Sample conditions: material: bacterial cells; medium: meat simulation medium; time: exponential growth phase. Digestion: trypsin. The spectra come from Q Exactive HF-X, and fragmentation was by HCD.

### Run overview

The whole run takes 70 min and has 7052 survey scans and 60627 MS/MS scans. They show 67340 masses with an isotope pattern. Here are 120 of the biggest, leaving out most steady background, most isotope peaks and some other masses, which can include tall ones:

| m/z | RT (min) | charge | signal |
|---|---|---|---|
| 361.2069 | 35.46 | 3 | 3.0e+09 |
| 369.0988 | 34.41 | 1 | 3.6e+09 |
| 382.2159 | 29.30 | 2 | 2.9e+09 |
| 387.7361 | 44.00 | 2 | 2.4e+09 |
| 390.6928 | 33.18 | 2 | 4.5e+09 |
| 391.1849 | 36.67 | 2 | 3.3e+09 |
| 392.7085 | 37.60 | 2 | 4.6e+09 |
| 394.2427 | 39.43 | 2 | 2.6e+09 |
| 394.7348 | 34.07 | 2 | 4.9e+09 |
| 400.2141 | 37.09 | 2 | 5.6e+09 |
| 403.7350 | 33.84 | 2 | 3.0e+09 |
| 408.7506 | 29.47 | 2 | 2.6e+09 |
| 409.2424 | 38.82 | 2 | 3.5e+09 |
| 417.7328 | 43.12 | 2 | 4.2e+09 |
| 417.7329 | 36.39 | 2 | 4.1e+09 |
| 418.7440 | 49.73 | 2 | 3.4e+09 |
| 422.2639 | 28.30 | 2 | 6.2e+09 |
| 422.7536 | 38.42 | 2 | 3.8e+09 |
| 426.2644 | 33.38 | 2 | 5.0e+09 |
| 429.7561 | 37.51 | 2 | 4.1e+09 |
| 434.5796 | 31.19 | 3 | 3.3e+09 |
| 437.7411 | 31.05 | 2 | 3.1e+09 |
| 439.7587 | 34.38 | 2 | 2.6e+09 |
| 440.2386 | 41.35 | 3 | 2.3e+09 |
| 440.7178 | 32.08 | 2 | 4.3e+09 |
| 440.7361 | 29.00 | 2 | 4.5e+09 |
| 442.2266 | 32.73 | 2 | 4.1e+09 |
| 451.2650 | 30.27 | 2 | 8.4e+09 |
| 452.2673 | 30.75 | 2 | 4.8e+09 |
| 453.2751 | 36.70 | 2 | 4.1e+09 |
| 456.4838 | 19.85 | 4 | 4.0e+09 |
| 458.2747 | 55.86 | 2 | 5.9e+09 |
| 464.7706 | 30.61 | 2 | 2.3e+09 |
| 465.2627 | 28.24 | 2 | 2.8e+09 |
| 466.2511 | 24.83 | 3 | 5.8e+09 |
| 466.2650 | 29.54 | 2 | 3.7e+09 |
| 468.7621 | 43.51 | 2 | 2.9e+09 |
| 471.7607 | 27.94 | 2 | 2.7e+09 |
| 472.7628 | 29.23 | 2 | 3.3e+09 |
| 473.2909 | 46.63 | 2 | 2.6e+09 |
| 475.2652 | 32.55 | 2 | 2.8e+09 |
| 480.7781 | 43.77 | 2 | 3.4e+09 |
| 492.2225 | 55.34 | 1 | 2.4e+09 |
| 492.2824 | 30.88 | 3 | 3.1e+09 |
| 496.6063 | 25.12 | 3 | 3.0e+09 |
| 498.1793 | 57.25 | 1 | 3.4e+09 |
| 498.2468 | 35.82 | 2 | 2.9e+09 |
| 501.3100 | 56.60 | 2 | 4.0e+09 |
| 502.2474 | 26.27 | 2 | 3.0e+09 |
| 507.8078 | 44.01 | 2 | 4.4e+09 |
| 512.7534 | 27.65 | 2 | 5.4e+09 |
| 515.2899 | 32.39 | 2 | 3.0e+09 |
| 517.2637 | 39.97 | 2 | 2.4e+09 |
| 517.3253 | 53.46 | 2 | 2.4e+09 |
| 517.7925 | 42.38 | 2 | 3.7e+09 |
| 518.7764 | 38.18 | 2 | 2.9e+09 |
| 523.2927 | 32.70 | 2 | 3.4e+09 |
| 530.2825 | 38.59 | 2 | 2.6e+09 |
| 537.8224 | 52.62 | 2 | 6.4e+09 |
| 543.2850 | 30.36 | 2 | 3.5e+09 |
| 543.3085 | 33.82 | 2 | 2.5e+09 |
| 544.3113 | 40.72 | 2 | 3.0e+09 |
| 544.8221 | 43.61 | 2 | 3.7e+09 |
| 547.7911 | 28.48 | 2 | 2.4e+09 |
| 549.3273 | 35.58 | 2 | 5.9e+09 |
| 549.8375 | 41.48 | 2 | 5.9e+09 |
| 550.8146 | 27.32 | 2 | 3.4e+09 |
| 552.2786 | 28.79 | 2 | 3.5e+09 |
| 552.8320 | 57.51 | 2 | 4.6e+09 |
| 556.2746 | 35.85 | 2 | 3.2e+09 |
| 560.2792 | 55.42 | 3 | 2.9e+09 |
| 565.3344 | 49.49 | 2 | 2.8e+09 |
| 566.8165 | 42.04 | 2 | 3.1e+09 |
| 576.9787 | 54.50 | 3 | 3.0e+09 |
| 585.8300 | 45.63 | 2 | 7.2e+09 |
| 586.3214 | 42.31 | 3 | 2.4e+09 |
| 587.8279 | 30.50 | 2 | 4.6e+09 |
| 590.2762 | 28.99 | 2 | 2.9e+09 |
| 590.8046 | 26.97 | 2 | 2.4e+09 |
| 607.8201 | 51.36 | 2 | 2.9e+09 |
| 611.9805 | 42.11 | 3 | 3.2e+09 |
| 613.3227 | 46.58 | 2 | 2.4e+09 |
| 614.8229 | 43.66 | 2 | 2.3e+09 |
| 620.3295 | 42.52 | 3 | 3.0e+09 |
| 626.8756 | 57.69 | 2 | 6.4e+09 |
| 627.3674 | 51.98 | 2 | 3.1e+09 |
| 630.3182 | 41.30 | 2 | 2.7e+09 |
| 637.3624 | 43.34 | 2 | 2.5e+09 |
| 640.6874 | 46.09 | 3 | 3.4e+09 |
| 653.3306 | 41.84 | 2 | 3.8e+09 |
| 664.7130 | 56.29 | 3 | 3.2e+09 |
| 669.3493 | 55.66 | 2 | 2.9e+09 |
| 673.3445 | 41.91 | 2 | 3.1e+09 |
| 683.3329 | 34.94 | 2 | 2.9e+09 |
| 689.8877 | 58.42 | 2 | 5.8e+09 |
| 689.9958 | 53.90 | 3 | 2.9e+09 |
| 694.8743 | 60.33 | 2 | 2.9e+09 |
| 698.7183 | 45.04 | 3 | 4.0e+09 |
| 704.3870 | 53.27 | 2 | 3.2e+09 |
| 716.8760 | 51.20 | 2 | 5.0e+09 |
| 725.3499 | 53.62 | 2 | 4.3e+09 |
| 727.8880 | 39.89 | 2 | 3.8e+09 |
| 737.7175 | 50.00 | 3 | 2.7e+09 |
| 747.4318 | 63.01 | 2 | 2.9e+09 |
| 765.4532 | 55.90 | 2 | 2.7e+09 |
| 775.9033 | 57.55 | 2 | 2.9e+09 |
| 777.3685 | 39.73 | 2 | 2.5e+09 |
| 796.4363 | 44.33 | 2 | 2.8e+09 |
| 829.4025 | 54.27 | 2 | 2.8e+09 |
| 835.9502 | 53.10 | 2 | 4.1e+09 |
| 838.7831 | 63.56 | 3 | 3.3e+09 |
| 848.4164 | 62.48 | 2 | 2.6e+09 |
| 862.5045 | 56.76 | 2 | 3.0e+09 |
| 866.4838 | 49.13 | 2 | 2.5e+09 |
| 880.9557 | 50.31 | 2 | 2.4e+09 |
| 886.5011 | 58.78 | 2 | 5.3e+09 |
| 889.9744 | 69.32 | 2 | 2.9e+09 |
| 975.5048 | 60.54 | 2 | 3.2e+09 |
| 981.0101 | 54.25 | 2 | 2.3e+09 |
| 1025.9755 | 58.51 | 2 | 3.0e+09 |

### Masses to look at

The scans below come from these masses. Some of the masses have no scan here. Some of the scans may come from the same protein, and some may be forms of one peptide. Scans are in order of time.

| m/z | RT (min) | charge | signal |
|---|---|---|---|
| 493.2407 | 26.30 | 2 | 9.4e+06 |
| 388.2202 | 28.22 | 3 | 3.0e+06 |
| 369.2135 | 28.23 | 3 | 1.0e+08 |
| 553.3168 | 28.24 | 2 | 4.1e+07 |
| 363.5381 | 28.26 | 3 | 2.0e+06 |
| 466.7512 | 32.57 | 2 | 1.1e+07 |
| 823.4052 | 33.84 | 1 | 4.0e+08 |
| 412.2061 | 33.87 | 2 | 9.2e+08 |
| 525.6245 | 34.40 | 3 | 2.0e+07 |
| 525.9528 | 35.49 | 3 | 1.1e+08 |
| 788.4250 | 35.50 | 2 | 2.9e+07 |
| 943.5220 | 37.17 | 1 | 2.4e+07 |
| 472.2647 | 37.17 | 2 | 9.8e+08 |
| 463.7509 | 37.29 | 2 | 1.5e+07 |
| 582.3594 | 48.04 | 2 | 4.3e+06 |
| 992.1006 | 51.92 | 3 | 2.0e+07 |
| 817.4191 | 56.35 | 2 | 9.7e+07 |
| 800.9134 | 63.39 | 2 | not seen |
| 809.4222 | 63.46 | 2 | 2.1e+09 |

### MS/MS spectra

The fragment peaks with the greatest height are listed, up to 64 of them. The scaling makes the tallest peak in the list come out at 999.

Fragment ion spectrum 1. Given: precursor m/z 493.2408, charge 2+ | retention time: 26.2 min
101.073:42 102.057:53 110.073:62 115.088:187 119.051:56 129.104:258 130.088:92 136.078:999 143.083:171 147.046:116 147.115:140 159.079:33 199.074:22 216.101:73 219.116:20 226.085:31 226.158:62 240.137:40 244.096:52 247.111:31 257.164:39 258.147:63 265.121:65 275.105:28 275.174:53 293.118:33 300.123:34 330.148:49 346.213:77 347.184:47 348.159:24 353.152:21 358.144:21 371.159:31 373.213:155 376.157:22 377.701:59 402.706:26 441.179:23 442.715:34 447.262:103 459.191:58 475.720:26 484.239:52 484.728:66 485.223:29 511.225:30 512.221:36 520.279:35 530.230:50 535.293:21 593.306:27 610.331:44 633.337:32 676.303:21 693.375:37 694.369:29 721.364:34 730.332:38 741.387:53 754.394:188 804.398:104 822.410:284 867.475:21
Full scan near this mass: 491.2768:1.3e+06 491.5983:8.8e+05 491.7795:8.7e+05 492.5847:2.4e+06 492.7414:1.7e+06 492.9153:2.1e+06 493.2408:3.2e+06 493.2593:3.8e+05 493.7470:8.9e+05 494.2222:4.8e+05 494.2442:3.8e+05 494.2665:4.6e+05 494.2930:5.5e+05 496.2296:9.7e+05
Fragment annotation: 147.115 (y1 +K), 275.174 (y2 +Q), 346.213 (y3 +A), 447.262 (y4 +T), 610.331 (y5 +Y), 347.184 (y6++ +T[-18.0106]), 822.410 (y7 +E), 293.118 (b2 +YE), 376.157 (b3 +T[-18.0106]), 129.104 (y1-H2O), 130.088 (y1-NH3), 257.164 (y2-H2O), 258.147 (y2-NH3), 593.306 (y5-NH3), 804.398 (y7-H2O), 402.706 (y7-H2O++), 275.105 (b2-H2O), 358.144 (b3-H2O), 265.121 (a2), 348.159 (a3), 484.239 (parent-H2O++), 484.728 (parent-NH3++), 219.116 (int(T[-18.0106]Y-CO)), 247.111 (int(T[-18.0106]Y)), 101.073 (Imm-Q), 102.057 (Imm-E), 136.078 (Imm-Y)
Assignment: YET[-18.0106]YTAQK 85%; YE[-18.0106]TYTAQK 5%
Same sequence; the site is what is uncertain.
Protein: Aldehyde-alcohol dehydrogenase (adhE, A0ABS7V234)

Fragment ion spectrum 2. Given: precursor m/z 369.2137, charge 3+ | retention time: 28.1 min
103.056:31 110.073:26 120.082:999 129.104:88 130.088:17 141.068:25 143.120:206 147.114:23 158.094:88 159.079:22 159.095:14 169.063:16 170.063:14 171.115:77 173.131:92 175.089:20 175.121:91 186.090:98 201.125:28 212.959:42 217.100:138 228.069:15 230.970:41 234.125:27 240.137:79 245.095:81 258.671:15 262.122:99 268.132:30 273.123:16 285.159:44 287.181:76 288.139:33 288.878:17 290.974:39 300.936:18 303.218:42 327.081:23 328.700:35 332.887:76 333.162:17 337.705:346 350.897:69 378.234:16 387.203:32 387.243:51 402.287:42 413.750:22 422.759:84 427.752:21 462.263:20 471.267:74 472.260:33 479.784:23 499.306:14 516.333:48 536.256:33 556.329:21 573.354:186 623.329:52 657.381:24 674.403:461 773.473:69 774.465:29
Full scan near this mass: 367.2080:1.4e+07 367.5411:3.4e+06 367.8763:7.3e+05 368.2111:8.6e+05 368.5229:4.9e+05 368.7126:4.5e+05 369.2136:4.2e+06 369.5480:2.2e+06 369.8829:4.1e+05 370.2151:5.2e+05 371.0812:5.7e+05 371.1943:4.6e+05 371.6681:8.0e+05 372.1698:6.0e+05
Fragment annotation: 175.121 (y1 +R), 303.218 (y2 +K), 402.287 (y3 +V), 516.333 (y4 +N), 258.671 (y4++), 573.354 (y5 +G), 287.181 (y5++), 674.403 (y6 +T), 337.705 (y6++), 773.473 (y7 +V), 387.243 (y7++), 422.759 (y8++ +A), 479.784 (y9++ +N), 262.122 (b2 +FN), 333.162 (b3 +A), 158.094 (y1-NH3), 499.306 (y4-NH3), 556.329 (y5-NH3), 657.381 (y6-NH3), 328.700 (y6-H2O++), 378.234 (y7-H2O++), 413.750 (y8-H2O++), 471.267 (y9-NH3++), 245.095 (b2-NH3), 234.125 (a2), 141.068 (int(TG-H2O)), 143.120 (int(AV-CO)), 159.079 (int(TG)), 171.115 (int(AV)), 173.131 (int(VT-CO)), 186.090 (int(NA)), 201.125 (int(VT)), 273.123 (int(TGN)), 285.159 (int(NAV)), 120.082 (Imm-F)
Assignment: FNAVTGNVKR 99%
Protein: Aldehyde-alcohol dehydrogenase (adhE, A0ABS7V234)

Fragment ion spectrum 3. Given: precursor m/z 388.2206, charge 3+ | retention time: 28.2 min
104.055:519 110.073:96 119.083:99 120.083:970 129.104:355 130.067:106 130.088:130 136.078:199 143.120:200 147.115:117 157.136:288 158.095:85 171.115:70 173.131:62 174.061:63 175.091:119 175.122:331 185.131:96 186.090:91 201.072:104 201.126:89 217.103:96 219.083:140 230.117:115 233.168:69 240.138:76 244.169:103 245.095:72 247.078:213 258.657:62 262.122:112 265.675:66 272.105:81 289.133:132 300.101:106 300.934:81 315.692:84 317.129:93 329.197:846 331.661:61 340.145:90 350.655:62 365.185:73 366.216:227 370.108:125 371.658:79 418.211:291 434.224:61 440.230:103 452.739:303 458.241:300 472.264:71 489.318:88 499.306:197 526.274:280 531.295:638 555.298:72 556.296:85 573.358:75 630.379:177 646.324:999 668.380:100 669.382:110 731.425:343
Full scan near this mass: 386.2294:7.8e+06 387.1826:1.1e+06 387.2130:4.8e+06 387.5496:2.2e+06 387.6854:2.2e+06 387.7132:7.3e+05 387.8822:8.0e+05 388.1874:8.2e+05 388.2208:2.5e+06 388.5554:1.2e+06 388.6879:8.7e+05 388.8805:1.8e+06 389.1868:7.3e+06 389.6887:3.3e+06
Against scan 2, the neutral mass is about 57.02 Da heavier. Shared peaks include scan 2's b2 and y1. Shifted by that mass, divided by the ion's charge: scan 2's y4 to 573.358, y5 to 630.379, y5++ to 315.692, y6 to 731.425, y6++ to 366.216.
Fragment annotation: 175.122 (y1 +R), 573.358 (y4 +NVK[+57.0215]), 630.379 (y5 +G), 315.692 (y5++), 731.425 (y6 +T), 366.216 (y6++), 262.122 (b2 +FN), 158.095 (y1-NH3), 245.095 (b2-NH3), 120.083 (Imm-F)
Assignment: FNAVTGNVK[+57.0215]R 70%; another sequence or form 30%
Protein: Aldehyde-alcohol dehydrogenase (adhE, A0ABS7V234), if the peptide is right

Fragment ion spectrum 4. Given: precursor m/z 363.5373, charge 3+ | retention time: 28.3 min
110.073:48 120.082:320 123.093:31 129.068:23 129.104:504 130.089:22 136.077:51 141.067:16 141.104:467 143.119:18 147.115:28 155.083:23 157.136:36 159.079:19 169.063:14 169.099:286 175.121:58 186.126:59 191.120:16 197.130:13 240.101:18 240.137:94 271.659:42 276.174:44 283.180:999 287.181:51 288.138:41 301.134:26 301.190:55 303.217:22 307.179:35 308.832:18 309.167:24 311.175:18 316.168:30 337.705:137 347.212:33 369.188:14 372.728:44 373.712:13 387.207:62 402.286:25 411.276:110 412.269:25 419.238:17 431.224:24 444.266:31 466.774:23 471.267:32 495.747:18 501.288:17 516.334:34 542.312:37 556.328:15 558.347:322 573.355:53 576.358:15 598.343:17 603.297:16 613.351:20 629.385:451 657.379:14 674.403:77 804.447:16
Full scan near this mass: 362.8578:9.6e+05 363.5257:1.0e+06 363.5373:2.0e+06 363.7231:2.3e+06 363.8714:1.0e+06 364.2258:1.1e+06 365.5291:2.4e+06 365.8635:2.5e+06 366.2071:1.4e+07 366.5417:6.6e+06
Relative to scan 2, the neutral mass is about 17.03 Da lighter. Shared peaks include that scan's y1, y2, y3, y4, y5, y5++, y6 and y6++. Shifted by that mass, divided by the ion's charge: scan 2's y9++ to 471.267.
Fragment annotation: 175.121 (y1 +R), 303.217 (y2 +K), 402.286 (y3 +V), 516.334 (y4 +N), 573.355 (y5 +G), 287.181 (y5++), 674.403 (y6 +T), 337.705 (y6++), 471.267 (y9++ +N[-17.0265]AV), 556.328 (y5-NH3), 657.379 (y6-NH3), 288.138 (a3), 120.082 (Imm-F)
Assignment: FN[-17.0265]AVTGNVKR 70%; another sequence or form 30%
Protein: Aldehyde-alcohol dehydrogenase (adhE, A0ABS7V234), if the peptide is right

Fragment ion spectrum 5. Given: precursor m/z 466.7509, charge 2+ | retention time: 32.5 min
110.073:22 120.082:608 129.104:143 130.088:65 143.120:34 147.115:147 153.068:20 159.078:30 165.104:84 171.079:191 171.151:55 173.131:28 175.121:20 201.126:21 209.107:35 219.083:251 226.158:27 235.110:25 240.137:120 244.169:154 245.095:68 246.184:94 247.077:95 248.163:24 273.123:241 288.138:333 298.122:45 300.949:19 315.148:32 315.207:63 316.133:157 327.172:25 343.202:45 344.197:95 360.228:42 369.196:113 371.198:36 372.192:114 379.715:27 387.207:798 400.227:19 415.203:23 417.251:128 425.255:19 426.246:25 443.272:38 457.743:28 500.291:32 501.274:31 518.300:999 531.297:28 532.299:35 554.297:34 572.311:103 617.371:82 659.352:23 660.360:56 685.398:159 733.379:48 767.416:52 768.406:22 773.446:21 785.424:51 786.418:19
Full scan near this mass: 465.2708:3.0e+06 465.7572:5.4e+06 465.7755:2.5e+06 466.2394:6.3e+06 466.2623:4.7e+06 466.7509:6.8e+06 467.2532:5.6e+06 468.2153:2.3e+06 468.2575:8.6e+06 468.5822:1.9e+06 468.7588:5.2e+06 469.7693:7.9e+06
Fragment annotation: 147.115 (y1 +K), 246.184 (y2 +V), 360.228 (y3 +N), 417.251 (y4 +G), 518.300 (y5 +T), 617.371 (y6 +V), 785.424 (y8 +N[-17.0265]A), 245.095 (b2 +FN[-17.0265]), 316.133 (b3 +A), 415.203 (b4 +V), 129.104 (y1-H2O), 130.088 (y1-NH3), 343.202 (y3-NH3), 400.227 (y4-NH3), 500.291 (y5-H2O), 501.274 (y5-NH3), 767.416 (y8-H2O), 768.406 (y8-NH3), 298.122 (b3-H2O), 288.138 (a3), 387.207 (a4), 457.743 (parent-H2O++), 159.078 (int(TG)), 173.131 (int(VT-CO)), 201.126 (int(VT)), 273.123 (int(TGN)), 372.192 (int(VTGN)), 120.082 (Imm-F)
Assignment: FN[-17.0265]AVTGNVK 75%; another sequence or form 25%
Protein: Aldehyde-alcohol dehydrogenase (adhE, A0ABS7V234), if the peptide is right

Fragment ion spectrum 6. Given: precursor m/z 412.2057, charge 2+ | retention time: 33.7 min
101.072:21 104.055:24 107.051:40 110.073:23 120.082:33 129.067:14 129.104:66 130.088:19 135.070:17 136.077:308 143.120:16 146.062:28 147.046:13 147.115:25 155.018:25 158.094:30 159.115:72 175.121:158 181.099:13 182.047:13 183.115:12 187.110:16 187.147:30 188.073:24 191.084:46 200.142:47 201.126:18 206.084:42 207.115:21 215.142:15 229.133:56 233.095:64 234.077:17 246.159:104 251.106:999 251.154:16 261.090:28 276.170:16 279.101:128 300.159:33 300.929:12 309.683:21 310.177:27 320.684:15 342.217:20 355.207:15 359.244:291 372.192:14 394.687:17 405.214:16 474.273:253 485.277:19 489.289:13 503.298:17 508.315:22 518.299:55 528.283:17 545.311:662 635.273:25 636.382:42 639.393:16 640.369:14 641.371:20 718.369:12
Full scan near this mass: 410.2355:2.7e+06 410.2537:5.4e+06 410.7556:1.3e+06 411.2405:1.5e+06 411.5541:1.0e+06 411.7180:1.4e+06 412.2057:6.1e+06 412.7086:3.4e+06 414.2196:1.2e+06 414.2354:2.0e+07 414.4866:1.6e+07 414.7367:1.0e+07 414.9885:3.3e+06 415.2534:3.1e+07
Fragment annotation: 175.121 (y1 +R), 246.159 (y2 +A), 359.244 (y3 +I), 474.273 (y4 +D), 545.311 (y5 +A), 279.101 (b2 +DY), 158.094 (y1-NH3), 229.133 (y2-NH3), 342.217 (y3-NH3), 528.283 (y5-NH3), 261.090 (b2-H2O), 251.106 (a2), 300.159 (int(ADI)), 136.077 (Imm-Y)
Assignment: DYADIAR 99%
Protein: Aldehyde-alcohol dehydrogenase (adhE, A0ABS7V234)

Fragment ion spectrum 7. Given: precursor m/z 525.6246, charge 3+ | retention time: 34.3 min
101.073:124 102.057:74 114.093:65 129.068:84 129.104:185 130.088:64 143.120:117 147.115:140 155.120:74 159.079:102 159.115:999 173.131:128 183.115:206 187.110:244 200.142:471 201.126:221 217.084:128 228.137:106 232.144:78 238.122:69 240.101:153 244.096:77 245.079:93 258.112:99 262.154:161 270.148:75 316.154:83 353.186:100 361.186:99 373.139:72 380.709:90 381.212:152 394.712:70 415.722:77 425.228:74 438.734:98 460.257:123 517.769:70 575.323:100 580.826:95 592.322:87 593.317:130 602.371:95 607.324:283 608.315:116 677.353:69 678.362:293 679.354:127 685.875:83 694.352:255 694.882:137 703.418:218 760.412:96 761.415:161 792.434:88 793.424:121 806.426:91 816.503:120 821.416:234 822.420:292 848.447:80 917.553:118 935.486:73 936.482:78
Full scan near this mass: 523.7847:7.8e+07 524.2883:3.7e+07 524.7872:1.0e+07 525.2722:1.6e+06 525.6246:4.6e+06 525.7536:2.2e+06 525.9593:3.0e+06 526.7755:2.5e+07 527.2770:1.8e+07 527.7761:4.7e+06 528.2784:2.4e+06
Fragment annotation: 147.115 (y1 +K), 602.371 (y6), 703.418 (y7 +T), 816.503 (y8 +L), 917.553 (y9 +T), 580.826 (y11++ +DQ), 694.882 (y13++ +EV), 187.110 (b2 +SV), 316.154 (b3 +E), 129.104 (y1-H2O), 130.088 (y1-NH3), 685.875 (y13-H2O++), 159.115 (a2), 101.073 (Imm-Q), 102.057 (Imm-E)
Assignment: SVEVDQTLTGNGVKK 99%
Protein: Aldehyde-alcohol dehydrogenase (adhE, A0ABS7V234)
Likely co-fragmented peptide: DEQAFVEGR (2+), giving 232.144 (y2), 245.079 (b2), 361.186 (y3), 373.139 (b3), 460.257 (y4), 607.324 (y5), 678.362 (y6), 806.426 (y7)

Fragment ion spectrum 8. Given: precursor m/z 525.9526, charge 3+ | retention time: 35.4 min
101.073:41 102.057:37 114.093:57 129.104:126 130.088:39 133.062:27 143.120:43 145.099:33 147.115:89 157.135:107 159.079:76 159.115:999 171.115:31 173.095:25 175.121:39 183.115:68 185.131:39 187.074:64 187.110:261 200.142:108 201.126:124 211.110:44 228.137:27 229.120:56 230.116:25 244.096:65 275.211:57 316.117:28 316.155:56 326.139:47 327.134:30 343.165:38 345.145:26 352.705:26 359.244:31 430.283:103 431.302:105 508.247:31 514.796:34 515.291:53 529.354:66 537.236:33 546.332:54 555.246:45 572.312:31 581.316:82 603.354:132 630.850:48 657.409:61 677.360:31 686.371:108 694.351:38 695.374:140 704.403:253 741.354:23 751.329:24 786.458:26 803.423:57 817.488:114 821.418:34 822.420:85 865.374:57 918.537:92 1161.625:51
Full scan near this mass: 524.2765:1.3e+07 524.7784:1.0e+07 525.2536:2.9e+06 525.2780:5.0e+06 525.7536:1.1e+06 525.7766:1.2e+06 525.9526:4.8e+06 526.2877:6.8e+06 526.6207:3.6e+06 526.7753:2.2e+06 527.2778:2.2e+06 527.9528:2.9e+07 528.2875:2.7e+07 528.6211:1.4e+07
Compared with scan 7, this peptide measures about 0.98 Da heavier. Recurring here: that scan's b2, b3 and y1. Shifted by that mass, divided by the ion's charge: scan 7's y6 to 603.354, y7 to 704.403, y8 to 817.488, y9 to 918.537, y11++ to 581.316.
Fragment annotation: 147.115 (y1 +K), 275.211 (y2 +K), 431.302 (y4 +GV), 546.332 (y5 +N[+0.9840]), 603.354 (y6 +G), 704.403 (y7 +T), 352.705 (y7++), 817.488 (y8 +L), 918.537 (y9 +T), 1161.625 (y11 +DQ), 581.316 (y11++), 630.850 (y12++ +V), 695.374 (y13++ +E), 187.110 (b2 +SV), 316.155 (b3 +E), 129.104 (y1-H2O), 130.088 (y1-NH3), 514.796 (y10-H2O++), 515.291 (y10-NH3++), 572.312 (y11-H2O++), 686.371 (y13-H2O++), 741.354 (b7-H2O), 159.115 (a2), 159.079 (int(TG)), 201.126 (int(VE-CO)), 211.110 (int(VE-H2O)), 229.120 (int(VE)), 230.116 (int(QT)), 244.096 (int(DQ)), 327.134 (int(DQT-H2O)), 343.165 (int(VDQ)), 345.145 (int(DQT)), 101.073 (Imm-Q), 102.057 (Imm-E)
Assignment: SVEVDQTLTGN[+0.9840]GVKK 99%
Protein: Aldehyde-alcohol dehydrogenase (adhE, A0ABS7V234)

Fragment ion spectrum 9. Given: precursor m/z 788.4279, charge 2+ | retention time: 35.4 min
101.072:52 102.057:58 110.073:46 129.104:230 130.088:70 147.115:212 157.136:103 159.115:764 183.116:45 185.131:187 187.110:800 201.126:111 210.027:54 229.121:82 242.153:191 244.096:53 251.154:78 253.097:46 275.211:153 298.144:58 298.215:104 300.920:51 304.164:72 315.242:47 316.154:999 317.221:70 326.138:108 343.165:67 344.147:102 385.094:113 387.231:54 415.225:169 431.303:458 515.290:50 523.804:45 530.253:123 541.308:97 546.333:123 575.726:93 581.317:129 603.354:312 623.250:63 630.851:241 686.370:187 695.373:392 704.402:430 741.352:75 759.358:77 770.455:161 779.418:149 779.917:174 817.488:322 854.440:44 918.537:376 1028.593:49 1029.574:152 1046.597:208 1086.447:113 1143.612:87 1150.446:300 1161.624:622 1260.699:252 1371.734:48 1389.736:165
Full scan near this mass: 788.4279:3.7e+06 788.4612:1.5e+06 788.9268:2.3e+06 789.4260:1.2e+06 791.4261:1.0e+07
Same neutral mass as scan 8, in a different charge state and at about the same time. Shared peaks include scan 8's y6, y7, y8, y9, y11, y11++, y12++ and y13++.
Fragment annotation: 147.115 (y1 +K), 275.211 (y2 +K), 431.303 (y4 +GV), 546.333 (y5 +N[+0.9840]), 603.354 (y6 +G), 704.402 (y7 +T), 817.488 (y8 +L), 918.537 (y9 +T), 1046.597 (y10 +Q), 523.804 (y10++), 1161.624 (y11 +D), 581.317 (y11++), 1260.699 (y12 +V), 630.851 (y12++), 1389.736 (y13 +E), 695.373 (y13++), 187.110 (b2 +SV), 316.154 (b3 +E), 415.225 (b4 +V), 530.253 (b5 +D), 759.358 (b7 +QT), 129.104 (y1-H2O), 130.088 (y1-NH3), 1028.593 (y10-H2O), 1029.574 (y10-NH3), 515.290 (y10-NH3++), 1143.612 (y11-H2O), 1371.734 (y13-H2O), 686.370 (y13-H2O++), 298.144 (b3-H2O), 741.352 (b7-H2O), 854.440 (b8-H2O), 159.115 (a2), 387.231 (a4), 779.418 (parent-H2O++), 779.917 (parent-NH3++), 201.126 (int(VE-CO)), 229.121 (int(VE)), 244.096 (int(DQ)), 326.138 (int(EVD-H2O)), 343.165 (int(VDQ)), 344.147 (int(EVD)), 101.072 (Imm-Q), 102.057 (Imm-E)
Assignment: SVEVDQTLTGN[+0.9840]GVKK 99%
Protein: Aldehyde-alcohol dehydrogenase (adhE, A0ABS7V234)

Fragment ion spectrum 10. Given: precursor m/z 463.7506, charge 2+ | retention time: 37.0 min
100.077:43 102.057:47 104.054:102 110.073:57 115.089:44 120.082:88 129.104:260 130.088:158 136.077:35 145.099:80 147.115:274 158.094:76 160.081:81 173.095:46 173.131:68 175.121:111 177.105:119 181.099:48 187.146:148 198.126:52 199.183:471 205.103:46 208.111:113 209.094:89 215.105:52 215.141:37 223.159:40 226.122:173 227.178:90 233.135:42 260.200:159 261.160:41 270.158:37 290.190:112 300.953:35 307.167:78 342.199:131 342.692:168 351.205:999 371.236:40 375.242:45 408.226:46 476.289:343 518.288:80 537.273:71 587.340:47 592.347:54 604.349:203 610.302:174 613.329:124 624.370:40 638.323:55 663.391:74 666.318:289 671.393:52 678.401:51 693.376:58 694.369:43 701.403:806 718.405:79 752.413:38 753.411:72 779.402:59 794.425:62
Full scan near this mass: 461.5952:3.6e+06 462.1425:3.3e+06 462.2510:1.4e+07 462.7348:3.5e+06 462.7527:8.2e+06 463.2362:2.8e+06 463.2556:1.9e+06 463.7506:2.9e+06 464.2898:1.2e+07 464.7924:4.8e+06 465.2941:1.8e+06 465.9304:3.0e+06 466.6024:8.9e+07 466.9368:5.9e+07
Fragment annotation: 147.115 (y1 +K), 260.200 (y2 +I), 518.288 (y4 +EE), 718.405 (y6 +SL), 209.094 (b2 +[-17.0265]-QP), 129.104 (y1-H2O), 130.088 (y1-NH3), 371.236 (y3-H2O), 181.099 (a2), 102.057 (Imm-E)
Assignment: [-17.0265]-QPSLEEIK 90%
Protein: Aldehyde-alcohol dehydrogenase (adhE, A0ABS7V234)

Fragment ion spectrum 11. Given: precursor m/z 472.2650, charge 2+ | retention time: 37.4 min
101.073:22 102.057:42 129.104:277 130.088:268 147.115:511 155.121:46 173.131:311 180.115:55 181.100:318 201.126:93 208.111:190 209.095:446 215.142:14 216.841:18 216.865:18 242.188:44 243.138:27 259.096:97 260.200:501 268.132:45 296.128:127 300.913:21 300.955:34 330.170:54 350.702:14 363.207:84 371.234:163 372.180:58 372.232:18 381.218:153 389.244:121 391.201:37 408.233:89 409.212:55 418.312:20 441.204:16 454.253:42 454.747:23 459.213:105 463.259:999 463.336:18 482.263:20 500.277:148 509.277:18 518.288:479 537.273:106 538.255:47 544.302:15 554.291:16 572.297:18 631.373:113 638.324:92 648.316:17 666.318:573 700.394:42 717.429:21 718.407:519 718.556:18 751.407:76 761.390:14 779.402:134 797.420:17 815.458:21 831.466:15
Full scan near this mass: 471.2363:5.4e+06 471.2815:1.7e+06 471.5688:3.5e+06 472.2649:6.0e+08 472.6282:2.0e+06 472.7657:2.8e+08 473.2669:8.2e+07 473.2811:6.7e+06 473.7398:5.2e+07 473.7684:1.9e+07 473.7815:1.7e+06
Relative to scan 10, the neutral mass is about 17.03 Da heavier. Recurring here: that scan's y1, y2, y4 and y6.
Fragment annotation: 147.115 (y1 +K), 260.200 (y2 +I), 389.244 (y3 +E), 518.288 (y4 +E), 631.373 (y5 +L), 718.407 (y6 +S), 815.458 (y7 +P), 408.233 (y7++), 797.420 (b7), 129.104 (y1-H2O), 130.088 (y1-NH3), 242.188 (y2-H2O), 371.234 (y3-H2O), 500.277 (y4-H2O), 700.394 (y6-H2O), 350.702 (y6-H2O++), 208.111 (b2-H2O), 209.095 (b2-NH3), 296.128 (b3-NH3), 409.212 (b4-NH3), 537.273 (b5-H2O), 538.255 (b5-NH3), 666.318 (b6-H2O), 779.402 (b7-H2O), 101.073 (a1), 463.259 (parent-H2O++), 173.131 (int(SL-CO)), 201.126 (int(SL)), 215.142 (int(LE-CO)), 243.138 (int(LE)), 259.096 (int(EE)), 330.170 (int(SLE)), 372.180 (int(LEE)), 459.213 (int(SLEE)), 102.057 (Imm-E)
Assignment: QPSLEEIK 99%
Protein: Aldehyde-alcohol dehydrogenase (adhE, A0ABS7V234)

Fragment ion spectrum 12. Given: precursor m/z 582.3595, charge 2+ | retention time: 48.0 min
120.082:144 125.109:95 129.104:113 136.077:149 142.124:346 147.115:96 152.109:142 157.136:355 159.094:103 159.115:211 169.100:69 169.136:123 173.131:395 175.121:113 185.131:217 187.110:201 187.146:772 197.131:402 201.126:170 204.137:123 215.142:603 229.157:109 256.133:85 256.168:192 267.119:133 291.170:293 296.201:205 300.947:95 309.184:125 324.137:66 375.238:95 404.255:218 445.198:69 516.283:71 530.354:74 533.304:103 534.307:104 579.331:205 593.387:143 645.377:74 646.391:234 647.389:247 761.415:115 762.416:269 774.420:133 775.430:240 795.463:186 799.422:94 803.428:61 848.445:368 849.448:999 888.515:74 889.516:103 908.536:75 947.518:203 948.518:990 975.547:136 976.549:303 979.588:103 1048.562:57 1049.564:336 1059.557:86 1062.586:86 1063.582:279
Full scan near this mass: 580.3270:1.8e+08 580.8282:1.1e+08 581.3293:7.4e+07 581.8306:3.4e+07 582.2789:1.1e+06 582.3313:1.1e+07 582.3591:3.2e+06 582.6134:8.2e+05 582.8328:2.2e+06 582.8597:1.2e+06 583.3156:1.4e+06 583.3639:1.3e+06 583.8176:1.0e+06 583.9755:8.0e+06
Fragment annotation: 147.115 (y1 +K), 593.387 (y5), 795.463 (y7 +AM), 979.588 (y9 +AI), 185.131 (b2 +AI), 256.168 (b3 +A), 129.104 (y1-H2O), 157.136 (a2)
Assignment: AIAIAMPHVIK 45%; another sequence or form 55%
Protein: Aldehyde-alcohol dehydrogenase (adhE, A0ABS7V234), if the peptide is right

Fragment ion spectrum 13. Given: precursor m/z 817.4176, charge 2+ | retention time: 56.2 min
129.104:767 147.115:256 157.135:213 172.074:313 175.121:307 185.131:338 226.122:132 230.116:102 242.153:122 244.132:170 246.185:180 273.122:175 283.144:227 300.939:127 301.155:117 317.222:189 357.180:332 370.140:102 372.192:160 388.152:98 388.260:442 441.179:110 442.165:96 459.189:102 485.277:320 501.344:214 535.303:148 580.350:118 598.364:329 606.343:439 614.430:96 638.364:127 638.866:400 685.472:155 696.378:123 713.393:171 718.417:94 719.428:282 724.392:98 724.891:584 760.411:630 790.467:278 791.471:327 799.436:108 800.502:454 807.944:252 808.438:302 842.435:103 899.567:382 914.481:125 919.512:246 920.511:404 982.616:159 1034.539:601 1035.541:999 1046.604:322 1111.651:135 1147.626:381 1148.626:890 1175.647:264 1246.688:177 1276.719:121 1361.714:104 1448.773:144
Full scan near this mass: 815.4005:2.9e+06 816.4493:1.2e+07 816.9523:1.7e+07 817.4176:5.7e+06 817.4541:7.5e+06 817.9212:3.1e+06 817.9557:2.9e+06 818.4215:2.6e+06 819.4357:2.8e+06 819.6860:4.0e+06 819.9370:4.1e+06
Fragment annotation: 147.115 (y1 +K), 246.185 (y2 +V), 317.222 (y3 +A), 388.260 (y4 +A), 501.344 (y5 +I), 614.430 (y6 +L), 685.472 (y7 +A), 800.502 (y8 +D), 899.567 (y9 +V), 1046.604 (y10 +M[+15.9949]), 1175.647 (y11 +E), 1246.688 (y12 +A), 1361.714 (y13 +D), 172.074 (b2 +GN), 273.122 (b3 +T), 388.152 (b4 +D), 459.189 (b5 +A), 129.104 (y1-H2O), 1111.651 (y11-CH4SO), 370.140 (b4-H2O), 441.179 (b5-H2O), 442.165 (b5-NH3)
Assignment: GNTDAEM[+15.9949]VDALIAAVK 99%
Protein: Aldehyde-alcohol dehydrogenase (adhE, A0ABS7V234)
Likely co-fragmented peptide: IAGDKLDEAIANFVR (2+), giving 175.121 (y1), 185.131 (b2), 242.153 (b3), 357.180 (b4), 485.277 (b5), 535.303 (y4), 598.364 (b6), 606.343 (y5), 713.393 (b7), 719.428 (y6), 790.467 (y7), 842.435 (b8), 919.512 (y8), 1034.539 (y9), 1147.626 (y10)

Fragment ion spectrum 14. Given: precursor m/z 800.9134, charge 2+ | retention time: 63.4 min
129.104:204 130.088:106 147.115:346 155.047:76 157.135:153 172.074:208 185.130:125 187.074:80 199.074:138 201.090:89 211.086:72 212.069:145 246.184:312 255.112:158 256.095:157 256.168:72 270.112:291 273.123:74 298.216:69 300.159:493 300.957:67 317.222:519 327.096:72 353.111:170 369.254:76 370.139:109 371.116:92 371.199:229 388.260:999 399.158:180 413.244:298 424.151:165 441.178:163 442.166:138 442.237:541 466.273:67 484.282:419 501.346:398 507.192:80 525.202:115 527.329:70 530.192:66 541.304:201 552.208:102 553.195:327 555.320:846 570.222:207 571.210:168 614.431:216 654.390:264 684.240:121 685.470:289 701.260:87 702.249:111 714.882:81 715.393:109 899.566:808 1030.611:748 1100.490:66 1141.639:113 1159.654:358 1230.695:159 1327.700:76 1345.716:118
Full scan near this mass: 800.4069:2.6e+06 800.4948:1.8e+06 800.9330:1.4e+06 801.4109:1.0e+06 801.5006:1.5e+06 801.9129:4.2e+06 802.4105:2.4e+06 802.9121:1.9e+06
Fragment annotation: none made
Assignment: no peptide assigned

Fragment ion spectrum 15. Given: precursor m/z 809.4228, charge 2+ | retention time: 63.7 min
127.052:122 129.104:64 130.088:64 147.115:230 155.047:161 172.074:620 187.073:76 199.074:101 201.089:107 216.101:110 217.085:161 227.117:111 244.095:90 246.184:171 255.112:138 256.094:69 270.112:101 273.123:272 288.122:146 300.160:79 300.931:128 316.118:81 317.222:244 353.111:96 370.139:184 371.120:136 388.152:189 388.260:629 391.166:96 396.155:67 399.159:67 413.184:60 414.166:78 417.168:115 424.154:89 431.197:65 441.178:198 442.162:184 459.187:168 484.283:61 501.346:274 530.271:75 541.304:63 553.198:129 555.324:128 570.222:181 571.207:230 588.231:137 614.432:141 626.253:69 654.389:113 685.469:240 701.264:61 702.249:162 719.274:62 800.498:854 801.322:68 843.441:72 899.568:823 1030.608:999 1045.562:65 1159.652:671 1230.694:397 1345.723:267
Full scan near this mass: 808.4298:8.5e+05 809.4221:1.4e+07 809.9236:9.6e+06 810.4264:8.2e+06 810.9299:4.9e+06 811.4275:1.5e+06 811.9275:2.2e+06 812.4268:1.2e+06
Against scan 13, this peptide measures about 15.99 Da lighter. Recurring here: that scan's y2, y3, y4, y5, y6, y7, y8 and y9. Moved by the same mass: scan 13's y10 to 1030.608, y11 to 1159.652, y12 to 1230.694, y13 to 1345.723.
Fragment annotation: 147.115 (y1 +K), 246.184 (y2 +V), 317.222 (y3 +A), 388.260 (y4 +A), 501.346 (y5 +I), 614.432 (y6 +L), 685.469 (y7 +A), 800.498 (y8 +D), 899.568 (y9 +V), 1030.608 (y10 +M), 1159.652 (y11 +E), 1230.694 (y12 +A), 1345.723 (y13 +D), 172.074 (b2 +GN), 273.123 (b3 +T), 388.152 (b4 +D), 459.187 (b5 +A), 588.231 (b6 +E), 719.274 (b7 +M), 129.104 (y1-H2O), 130.088 (y1-NH3), 155.047 (b2-NH3), 255.112 (b3-H2O), 256.094 (b3-NH3), 370.139 (b4-H2O), 441.178 (b5-H2O), 442.162 (b5-NH3), 570.222 (b6-H2O), 571.207 (b6-NH3), 701.264 (b7-H2O), 702.249 (b7-NH3), 801.322 (b8-NH3), 431.197 (a5), 187.073 (int(DA)), 199.074 (int(TD-H2O)), 201.089 (int(AE)), 216.101 (int(NT)), 217.085 (int(TD)), 270.112 (int(TDA-H2O)), 288.122 (int(TDA)), 300.160 (int(DAL)), 316.118 (int(DAE)), 417.168 (int(TDAE))
Assignment: GNTDAEMVDALIAAVK 99%
Protein: Aldehyde-alcohol dehydrogenase (adhE, A0ABS7V234)

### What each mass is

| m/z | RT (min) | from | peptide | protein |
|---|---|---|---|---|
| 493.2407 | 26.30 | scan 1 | YET[-18.0106]YTAQK (site uncertain) | adhE |
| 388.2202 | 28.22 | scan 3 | FNAVTGNVK[+57.0215]R (uncertain) | adhE, if the peptide is right |
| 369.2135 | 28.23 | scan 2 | FNAVTGNVKR | adhE |
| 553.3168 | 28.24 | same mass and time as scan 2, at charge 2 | FNAVTGNVKR | adhE |
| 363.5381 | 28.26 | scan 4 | FN[-17.0265]AVTGNVKR (uncertain) | adhE, if the peptide is right |
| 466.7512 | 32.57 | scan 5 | FN[-17.0265]AVTGNVK (uncertain) | adhE, if the peptide is right |
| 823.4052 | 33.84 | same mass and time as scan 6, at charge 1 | DYADIAR | adhE |
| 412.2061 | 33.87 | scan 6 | DYADIAR | adhE |
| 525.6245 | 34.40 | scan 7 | SVEVDQTLTGNGVKK | adhE |
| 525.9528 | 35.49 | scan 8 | SVEVDQTLTGN[+0.9840]GVKK | adhE |
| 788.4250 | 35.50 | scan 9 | SVEVDQTLTGN[+0.9840]GVKK | adhE |
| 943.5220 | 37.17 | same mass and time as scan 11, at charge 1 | QPSLEEIK | adhE |
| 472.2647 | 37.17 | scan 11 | QPSLEEIK | adhE |
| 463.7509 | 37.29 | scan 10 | [-17.0265]-QPSLEEIK | adhE |
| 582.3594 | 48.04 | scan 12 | AIAIAMPHVIK (only a guess) | adhE, if the peptide is right |
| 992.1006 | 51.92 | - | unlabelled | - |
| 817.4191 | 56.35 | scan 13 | GNTDAEM[+15.9949]VDALIAAVK | adhE |
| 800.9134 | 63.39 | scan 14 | unlabelled | - |
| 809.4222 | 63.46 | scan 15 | GNTDAEMVDALIAAVK | adhE |

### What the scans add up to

- Scans 1, 2, 6, 7, 8, 9, 10, 11, 13 and 15: 6 peptides of Aldehyde-alcohol dehydrogenase (adhE, A0ABS7V234). These scans cover residues 791-800, 806-820, 826-841, 846-860 and 886-893 of its 900 residues. Scans 3, 4, 5 and 12 may belong here too.